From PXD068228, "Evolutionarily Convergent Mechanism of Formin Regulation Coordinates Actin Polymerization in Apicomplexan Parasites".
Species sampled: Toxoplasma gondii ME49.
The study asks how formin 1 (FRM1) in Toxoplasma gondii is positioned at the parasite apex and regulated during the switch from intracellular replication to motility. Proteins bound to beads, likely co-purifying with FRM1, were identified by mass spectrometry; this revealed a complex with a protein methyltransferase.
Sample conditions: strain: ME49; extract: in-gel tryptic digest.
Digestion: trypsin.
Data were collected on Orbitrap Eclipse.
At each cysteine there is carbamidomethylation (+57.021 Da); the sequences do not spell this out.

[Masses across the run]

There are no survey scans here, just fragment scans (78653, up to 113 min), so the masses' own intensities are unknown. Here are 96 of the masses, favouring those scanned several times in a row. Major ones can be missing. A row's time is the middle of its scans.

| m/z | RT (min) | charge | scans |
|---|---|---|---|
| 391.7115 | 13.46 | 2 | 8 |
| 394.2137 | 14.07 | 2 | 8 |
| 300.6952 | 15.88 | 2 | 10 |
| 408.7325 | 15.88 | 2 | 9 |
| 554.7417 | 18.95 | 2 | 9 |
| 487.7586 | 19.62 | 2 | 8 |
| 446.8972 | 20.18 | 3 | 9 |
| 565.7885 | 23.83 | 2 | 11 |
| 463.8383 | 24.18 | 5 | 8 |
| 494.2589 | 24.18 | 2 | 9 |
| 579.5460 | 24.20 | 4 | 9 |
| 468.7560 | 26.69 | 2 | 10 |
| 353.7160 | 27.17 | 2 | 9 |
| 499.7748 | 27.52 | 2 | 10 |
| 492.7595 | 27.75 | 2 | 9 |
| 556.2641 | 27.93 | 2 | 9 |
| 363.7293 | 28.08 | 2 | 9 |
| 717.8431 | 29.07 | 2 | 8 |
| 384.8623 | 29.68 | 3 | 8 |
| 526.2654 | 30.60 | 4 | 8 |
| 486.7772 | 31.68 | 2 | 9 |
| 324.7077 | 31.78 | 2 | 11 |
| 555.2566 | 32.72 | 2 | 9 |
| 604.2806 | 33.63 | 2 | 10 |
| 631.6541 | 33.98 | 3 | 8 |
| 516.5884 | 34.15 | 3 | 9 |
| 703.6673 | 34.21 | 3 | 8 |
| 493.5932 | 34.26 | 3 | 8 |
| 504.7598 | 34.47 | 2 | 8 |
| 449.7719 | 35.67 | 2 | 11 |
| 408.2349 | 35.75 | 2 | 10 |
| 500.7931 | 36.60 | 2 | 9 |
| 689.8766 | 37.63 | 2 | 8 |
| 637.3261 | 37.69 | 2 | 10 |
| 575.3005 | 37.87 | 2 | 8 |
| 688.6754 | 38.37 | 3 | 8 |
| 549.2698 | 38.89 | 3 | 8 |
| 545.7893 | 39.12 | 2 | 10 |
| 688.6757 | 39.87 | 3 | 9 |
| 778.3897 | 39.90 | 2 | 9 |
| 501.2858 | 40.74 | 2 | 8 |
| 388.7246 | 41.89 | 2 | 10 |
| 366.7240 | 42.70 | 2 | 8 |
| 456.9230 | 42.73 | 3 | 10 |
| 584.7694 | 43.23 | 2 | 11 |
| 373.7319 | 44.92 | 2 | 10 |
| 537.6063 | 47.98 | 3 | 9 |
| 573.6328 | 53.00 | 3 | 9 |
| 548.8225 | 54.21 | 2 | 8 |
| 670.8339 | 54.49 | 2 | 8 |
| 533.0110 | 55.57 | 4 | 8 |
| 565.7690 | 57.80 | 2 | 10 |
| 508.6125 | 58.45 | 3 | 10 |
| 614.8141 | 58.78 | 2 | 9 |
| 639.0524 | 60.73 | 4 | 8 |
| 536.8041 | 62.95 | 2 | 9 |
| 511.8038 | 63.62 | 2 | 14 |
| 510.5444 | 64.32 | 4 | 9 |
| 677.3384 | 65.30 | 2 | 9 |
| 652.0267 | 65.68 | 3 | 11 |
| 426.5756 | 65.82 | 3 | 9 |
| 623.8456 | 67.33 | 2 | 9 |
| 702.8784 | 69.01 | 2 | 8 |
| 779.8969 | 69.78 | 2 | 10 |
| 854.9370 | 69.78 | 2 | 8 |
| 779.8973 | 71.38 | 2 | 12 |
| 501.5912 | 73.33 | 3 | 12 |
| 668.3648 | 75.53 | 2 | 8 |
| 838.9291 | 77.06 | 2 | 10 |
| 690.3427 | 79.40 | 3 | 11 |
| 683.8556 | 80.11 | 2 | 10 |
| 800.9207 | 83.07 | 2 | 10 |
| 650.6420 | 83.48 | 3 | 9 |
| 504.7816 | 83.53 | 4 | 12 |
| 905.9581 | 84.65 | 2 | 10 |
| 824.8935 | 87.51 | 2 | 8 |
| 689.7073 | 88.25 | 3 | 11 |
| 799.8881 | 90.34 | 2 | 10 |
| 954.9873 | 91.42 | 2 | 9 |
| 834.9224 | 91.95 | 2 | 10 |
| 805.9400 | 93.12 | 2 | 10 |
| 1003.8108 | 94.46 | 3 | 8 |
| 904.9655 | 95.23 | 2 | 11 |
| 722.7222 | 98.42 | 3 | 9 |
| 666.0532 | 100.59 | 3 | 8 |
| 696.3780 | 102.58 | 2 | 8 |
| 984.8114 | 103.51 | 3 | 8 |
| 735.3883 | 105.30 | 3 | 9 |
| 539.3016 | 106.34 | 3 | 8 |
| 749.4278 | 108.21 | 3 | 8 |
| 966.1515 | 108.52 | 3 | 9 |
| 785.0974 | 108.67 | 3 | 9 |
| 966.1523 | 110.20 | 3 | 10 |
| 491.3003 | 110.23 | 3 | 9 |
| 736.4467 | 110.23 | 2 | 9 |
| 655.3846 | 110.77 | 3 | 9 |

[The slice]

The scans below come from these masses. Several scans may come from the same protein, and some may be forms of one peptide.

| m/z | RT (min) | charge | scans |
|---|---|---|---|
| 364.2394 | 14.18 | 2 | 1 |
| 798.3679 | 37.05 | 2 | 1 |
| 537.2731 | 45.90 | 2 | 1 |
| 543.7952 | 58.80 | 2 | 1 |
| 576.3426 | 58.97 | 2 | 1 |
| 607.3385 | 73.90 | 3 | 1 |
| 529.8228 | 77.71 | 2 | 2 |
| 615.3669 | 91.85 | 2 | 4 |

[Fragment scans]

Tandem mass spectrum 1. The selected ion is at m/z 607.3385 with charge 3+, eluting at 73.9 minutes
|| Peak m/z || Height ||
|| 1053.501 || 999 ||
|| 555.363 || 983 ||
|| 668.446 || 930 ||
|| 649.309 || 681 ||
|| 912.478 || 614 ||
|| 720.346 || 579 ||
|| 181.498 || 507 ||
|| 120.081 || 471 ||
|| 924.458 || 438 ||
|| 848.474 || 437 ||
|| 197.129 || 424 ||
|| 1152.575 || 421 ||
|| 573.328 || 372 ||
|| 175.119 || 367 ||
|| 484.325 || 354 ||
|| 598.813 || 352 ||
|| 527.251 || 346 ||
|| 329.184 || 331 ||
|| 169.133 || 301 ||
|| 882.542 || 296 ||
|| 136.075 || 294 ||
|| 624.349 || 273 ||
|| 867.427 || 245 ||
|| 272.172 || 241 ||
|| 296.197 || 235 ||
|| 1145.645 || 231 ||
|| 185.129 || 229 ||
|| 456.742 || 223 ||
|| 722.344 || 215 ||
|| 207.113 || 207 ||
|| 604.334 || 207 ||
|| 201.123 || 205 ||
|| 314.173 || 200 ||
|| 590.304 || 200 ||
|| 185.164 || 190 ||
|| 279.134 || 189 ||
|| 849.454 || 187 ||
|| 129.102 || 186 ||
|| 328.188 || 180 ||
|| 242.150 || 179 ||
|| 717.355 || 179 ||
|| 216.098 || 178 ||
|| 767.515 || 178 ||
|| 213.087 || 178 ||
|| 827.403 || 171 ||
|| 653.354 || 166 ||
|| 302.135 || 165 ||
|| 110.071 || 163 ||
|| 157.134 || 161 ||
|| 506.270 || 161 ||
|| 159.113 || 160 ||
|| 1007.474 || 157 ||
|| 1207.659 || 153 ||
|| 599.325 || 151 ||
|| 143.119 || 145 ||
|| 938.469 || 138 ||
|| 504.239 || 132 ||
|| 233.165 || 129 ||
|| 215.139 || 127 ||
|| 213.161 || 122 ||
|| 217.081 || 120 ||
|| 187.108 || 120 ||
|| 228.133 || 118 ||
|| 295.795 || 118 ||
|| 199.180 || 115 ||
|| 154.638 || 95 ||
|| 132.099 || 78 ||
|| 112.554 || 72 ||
Marked peaks:
  175.119 y1 +R
  272.172 y2 +P
  484.325 y4 +IV
  555.363 y5 +A
  668.446 y6 +L
  767.515 y7 +V
  882.542 y8 +D
  624.349 b6
  867.427 b8 +QD
  938.469 b9 +A
  1053.501 b10 +D
  527.251 b10²⁺
  1152.575 b11 +V
  328.188 internal DVL
Best match: IRAPADQDADVLAIVPR [confident]

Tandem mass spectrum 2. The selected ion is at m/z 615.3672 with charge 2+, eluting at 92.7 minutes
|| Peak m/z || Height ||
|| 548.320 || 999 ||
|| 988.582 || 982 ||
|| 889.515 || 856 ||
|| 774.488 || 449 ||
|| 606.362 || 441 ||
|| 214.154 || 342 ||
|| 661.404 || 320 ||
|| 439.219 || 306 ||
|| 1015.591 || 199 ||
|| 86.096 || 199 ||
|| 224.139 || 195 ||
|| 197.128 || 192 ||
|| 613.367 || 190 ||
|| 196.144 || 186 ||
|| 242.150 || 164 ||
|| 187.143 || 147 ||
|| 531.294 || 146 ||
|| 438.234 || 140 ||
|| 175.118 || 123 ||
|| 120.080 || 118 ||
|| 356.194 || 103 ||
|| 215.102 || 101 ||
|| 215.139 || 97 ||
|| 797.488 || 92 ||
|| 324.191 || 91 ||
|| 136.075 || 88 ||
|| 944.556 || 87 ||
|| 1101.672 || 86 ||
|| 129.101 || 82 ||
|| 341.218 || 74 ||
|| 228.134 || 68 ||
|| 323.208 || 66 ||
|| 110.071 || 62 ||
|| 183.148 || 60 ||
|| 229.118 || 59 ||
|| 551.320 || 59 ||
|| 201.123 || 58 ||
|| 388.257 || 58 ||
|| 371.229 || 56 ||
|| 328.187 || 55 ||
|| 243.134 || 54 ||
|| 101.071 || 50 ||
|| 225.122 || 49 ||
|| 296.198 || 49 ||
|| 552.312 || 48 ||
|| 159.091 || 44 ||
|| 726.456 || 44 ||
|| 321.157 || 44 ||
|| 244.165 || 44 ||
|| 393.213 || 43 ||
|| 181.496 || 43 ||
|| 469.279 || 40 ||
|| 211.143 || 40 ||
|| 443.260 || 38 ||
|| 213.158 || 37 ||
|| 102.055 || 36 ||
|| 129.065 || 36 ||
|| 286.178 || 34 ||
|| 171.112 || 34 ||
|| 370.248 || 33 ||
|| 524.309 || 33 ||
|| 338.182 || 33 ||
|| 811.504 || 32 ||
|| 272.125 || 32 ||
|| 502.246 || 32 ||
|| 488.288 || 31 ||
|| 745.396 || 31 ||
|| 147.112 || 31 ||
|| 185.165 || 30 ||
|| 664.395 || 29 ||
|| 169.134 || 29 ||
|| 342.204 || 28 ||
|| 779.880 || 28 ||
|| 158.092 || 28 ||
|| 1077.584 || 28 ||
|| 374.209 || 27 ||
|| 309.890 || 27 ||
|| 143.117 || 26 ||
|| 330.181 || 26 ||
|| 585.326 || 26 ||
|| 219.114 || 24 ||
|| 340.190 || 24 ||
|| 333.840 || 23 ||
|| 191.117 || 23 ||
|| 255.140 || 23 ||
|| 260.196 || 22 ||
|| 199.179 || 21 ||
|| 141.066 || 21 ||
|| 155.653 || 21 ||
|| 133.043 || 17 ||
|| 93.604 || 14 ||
Marked peaks:
  175.118 y1 +R
  338.182 y2 +Y
  548.320 y4 +PL
  661.404 y5 +I
  774.488 y6 +L
  889.515 y7 +D
  988.582 y8 +V
  1101.672 y9 +L
  242.150 b2 +QL
  341.218 b3 +V
  158.092 y1-NH3
  321.157 y2-NH3
  531.294 y4-NH3
  224.139 b2-H2O
  225.122 b2-NH3
  323.208 b3-H2O
  324.191 b3-NH3
  438.234 b4-H2O
  439.219 b4-NH3
  551.320 b5-H2O
  101.071 a1
  214.154 a2
  606.362 prec-H2O²⁺
  183.148 internal IP-CO
  185.165 internal LV-CO
  201.123 internal DL-CO
  211.143 internal IP
  213.158 internal LV
  215.102 internal VD
  229.118 internal DL
  328.187 internal LVD
  342.204 internal DLI
  374.209 internal PLY
  86.096 Imm-L/I
  136.075 Imm-Y
Best match: QLVDLIPLYR [confident]

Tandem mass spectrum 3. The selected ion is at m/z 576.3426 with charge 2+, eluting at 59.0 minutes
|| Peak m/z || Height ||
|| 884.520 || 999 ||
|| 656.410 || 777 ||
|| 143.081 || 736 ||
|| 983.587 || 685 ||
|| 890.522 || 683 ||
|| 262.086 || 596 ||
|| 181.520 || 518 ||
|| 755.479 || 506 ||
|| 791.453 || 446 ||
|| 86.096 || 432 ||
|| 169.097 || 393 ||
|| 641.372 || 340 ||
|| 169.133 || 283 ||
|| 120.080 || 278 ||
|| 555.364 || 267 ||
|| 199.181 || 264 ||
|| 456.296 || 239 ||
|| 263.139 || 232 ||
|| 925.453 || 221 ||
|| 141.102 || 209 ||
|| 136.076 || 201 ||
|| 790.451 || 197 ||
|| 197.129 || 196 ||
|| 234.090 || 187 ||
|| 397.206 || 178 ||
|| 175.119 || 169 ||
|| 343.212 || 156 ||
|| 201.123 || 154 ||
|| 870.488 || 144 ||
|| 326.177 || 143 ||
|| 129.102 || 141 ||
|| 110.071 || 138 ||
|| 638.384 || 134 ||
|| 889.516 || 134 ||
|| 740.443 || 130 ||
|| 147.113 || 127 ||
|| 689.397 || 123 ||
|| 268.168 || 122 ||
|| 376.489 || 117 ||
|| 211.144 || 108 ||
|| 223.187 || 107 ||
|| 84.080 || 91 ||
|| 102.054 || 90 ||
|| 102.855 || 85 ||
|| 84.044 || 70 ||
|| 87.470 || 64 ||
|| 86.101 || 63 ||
Marked peaks:
  175.119 y1 +R
  343.212 y3 +AP
  456.296 y4 +L
  555.364 y5 +V
  656.410 y6 +T
  755.479 y7 +V
  884.520 y8 +E
  983.587 y9 +V
  169.097 b2 +AP
  268.168 b3 +V
  397.206 b4 +E
  326.177 y3-NH3
  791.453 b8-H2O
  141.102 a2
  169.133 internal PV-CO
  197.129 internal PV
  201.123 internal VT
  84.044 Imm-E-H2O
  86.096 Imm-L/I
  102.054 Imm-E
Best match: APVEVTVLAPR [confident]

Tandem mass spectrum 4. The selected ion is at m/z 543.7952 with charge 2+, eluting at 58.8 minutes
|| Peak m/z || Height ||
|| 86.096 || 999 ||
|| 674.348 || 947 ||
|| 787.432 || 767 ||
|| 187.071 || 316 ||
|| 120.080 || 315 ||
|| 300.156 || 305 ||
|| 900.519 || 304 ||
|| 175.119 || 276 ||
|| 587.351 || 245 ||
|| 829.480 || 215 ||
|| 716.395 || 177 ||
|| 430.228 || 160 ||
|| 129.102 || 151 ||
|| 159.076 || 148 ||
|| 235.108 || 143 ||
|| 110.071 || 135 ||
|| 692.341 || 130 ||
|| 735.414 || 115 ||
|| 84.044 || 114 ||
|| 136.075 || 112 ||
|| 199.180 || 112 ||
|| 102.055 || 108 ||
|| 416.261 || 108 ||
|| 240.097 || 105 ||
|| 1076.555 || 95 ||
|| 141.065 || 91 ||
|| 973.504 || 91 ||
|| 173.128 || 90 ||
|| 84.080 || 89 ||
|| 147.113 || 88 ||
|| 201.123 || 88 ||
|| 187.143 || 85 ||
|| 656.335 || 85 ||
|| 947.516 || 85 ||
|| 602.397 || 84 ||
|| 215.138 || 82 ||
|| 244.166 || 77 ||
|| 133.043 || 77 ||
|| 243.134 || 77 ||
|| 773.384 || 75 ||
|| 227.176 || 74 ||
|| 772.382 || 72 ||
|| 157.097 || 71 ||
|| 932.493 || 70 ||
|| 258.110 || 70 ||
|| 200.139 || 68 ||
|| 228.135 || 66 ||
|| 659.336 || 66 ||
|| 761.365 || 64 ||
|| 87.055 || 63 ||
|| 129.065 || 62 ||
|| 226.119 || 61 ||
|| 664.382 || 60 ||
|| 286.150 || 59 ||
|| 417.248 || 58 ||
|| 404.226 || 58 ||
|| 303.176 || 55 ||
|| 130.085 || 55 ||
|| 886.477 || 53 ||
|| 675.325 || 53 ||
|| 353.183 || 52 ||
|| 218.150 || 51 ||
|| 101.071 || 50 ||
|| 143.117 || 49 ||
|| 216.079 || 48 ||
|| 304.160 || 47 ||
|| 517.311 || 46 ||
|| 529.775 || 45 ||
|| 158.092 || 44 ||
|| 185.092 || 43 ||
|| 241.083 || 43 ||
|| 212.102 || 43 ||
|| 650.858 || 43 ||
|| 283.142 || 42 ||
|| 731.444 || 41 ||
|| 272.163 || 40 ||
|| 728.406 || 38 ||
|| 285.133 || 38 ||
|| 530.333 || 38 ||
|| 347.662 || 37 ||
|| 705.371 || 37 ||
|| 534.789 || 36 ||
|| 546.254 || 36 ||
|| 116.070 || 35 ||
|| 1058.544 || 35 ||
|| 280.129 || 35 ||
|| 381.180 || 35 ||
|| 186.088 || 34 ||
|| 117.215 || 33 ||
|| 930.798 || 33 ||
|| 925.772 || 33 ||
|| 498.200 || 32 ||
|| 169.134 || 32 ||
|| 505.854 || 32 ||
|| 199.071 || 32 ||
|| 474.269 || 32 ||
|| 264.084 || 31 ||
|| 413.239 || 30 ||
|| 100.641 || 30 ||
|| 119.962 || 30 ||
Marked peaks:
  175.119 y1 +R
  303.176 y2 +Q
  416.261 y3 +L
  674.348 y5 +EE
  787.432 y6 +L
  900.519 y7 +L
  187.071 b2 +GE
  300.156 b3 +L
  413.239 b4 +L
  158.092 y1-NH3
  286.150 y2-NH3
  656.335 y5-H2O
  159.076 a2
  272.163 a3
  534.789 prec-H2O²⁺
  199.180 internal LL-CO
  215.138 internal EL-CO
  227.176 internal LL
  243.134 internal EL
  84.044 Imm-E-H2O
  86.096 Imm-L/I
  101.071 Imm-Q
  102.055 Imm-E
Best match: GELLEELQR [confident]

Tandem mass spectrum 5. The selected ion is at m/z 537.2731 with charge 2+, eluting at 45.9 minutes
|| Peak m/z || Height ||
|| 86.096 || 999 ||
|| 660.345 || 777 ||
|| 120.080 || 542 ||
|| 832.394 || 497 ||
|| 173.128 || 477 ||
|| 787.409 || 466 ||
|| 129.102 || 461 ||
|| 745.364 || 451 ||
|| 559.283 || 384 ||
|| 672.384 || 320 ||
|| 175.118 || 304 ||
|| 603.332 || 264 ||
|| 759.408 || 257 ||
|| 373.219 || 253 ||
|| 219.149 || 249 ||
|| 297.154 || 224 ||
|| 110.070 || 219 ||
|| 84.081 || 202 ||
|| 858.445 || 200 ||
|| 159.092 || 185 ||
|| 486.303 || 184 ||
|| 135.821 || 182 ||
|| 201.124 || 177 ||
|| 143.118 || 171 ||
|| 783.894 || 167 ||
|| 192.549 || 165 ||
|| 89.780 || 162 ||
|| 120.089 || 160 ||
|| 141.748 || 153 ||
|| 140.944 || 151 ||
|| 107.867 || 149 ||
Marked peaks:
  175.118 y1 +R
  373.219 y3 +TP
  486.303 y4 +I
  672.384 y5 +W
  787.409 y6 +D
  858.445 y7 +A
  86.096 Imm-L/I
  159.092 Imm-W
Best match: GGTADWITPR [confident]

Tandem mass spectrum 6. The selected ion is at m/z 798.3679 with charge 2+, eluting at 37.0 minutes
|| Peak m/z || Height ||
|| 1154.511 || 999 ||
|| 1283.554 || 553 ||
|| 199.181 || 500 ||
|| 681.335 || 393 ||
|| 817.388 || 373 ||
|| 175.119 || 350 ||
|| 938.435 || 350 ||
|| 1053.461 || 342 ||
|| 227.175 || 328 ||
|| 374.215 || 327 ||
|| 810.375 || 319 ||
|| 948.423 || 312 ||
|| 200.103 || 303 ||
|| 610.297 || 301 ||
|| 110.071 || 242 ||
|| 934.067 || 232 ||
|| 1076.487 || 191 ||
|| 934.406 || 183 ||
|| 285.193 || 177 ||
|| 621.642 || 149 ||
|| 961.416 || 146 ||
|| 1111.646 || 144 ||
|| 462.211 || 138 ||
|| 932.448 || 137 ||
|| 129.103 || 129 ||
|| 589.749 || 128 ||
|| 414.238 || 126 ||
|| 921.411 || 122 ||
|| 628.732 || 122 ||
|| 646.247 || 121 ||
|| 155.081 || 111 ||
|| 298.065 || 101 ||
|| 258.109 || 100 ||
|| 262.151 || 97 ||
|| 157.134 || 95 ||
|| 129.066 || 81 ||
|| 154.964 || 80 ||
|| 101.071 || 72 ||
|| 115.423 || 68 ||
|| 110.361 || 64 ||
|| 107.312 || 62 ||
Marked peaks:
  175.119 y1 +R
  262.151 y2 +S
  610.297 y6
  681.335 y7 +A
  810.375 y8 +E
  938.435 y9 +Q
  1053.461 y10 +D
  1154.511 y11 +T
  1283.554 y12 +E
  129.066 b2 +AG
  200.103 b3 +A
  921.411 y9-NH3
  101.071 a2
  258.109 internal QE
Best match: AGALETDQEAGGSFSR [confident]

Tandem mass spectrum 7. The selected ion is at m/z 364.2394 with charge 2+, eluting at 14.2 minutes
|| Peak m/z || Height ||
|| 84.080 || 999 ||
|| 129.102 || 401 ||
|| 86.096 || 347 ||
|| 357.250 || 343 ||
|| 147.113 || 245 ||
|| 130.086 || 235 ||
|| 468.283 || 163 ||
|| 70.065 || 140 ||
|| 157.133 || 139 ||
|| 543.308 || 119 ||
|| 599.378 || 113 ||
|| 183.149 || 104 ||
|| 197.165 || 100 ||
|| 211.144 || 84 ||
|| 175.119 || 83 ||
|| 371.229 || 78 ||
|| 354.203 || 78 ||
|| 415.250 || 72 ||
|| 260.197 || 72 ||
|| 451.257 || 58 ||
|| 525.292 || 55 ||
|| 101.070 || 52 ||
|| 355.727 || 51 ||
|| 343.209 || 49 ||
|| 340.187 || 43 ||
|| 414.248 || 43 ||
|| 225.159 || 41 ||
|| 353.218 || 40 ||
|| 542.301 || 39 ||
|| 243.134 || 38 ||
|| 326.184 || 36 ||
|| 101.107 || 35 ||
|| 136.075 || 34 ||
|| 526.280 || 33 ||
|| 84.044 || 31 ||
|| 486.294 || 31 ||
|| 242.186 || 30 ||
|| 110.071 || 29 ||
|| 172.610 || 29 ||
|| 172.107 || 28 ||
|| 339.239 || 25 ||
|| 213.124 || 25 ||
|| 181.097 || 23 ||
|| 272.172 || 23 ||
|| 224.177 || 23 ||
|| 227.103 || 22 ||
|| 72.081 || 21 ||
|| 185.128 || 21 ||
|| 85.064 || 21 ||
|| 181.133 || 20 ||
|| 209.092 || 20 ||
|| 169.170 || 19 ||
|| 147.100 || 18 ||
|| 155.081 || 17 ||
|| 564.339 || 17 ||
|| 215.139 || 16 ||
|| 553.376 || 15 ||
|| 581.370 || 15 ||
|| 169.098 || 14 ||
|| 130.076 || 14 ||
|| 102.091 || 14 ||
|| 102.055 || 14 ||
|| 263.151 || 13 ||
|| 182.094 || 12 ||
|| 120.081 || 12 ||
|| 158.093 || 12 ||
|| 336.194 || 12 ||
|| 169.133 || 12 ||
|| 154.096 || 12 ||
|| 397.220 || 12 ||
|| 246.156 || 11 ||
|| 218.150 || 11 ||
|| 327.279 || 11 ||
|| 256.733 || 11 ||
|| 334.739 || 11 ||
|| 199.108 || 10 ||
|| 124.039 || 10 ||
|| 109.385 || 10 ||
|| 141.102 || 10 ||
Marked peaks: -
Best match: none found

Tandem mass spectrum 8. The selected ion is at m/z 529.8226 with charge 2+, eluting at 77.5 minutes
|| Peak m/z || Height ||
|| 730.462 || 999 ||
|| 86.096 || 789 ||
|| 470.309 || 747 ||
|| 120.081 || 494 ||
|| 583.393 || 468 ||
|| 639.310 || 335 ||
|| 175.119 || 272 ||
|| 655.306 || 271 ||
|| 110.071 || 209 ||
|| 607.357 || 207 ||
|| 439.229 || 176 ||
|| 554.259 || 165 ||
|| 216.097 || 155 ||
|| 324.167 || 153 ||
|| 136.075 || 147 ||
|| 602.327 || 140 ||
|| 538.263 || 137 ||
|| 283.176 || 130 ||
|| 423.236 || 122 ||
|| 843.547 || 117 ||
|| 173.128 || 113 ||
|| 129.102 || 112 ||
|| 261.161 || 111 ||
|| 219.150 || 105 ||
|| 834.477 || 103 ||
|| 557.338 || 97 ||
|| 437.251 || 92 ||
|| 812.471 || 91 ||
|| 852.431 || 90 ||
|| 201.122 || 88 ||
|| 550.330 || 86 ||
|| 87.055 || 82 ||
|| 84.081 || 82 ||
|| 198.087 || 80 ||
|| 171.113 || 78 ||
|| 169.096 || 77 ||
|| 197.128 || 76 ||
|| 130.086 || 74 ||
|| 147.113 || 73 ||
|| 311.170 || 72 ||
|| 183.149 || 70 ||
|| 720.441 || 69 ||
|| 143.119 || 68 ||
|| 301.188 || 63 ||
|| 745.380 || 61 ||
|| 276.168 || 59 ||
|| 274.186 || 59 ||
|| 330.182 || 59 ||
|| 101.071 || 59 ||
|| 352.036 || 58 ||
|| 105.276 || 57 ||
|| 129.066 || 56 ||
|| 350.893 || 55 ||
Marked peaks:
  175.119 y1 +R
  274.186 y2 +V
  470.309 y4 +PV
  583.393 y5 +L
  730.462 y6 +F
  843.547 y7 +L
  129.066 b2 +AG
  216.097 b3 +S
  198.087 b3-H2O
  311.170 b4-H2O
  101.071 a2
  173.128 internal SL-CO
  197.128 internal PV
  201.122 internal SL
  261.161 internal LF
  86.096 Imm-L/I
  120.081 Imm-F
Best match: AGSLFLPVVR [confident]

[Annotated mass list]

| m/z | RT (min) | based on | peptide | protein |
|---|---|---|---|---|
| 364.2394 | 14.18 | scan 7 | unknown | - |
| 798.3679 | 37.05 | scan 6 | AGALETDQEAGGSFSR | TRAPPC10/Trs130 N-terminal domain-containing protein (S8G6A7) |
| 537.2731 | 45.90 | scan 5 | GGTADWITPR | TRAPPC10/Trs130 N-terminal domain-containing protein (S8G6A7) |
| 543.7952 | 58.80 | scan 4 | GELLEELQR | TRAPPC10/Trs130 N-terminal domain-containing protein (S8G6A7) |
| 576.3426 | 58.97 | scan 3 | APVEVTVLAPR | TRAPPC10/Trs130 N-terminal domain-containing protein (S8G6A7) |
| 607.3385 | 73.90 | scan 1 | IRAPADQDADVLAIVPR | TRAPPC10/Trs130 N-terminal domain-containing protein (S8G6A7) |
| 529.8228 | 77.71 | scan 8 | AGSLFLPVVR | TRAPPC10/Trs130 N-terminal domain-containing protein (S8G6A7) |
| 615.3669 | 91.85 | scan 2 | QLVDLIPLYR | TRAPPC10/Trs130 N-terminal domain-containing protein (S8G6A7) |

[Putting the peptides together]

- Scans 1, 2, 3, 4, 5, 6 and 8: 7 peptides of TRAPPC10/Trs130 N-terminal domain-containing protein (TGME49_227610, S8G6A7). These scans cover residues 744-752, 1233-1242, 2261-2270, 2380-2396, 2567-2582, 3341-3351 and 3513-3522 of its 3648 residues.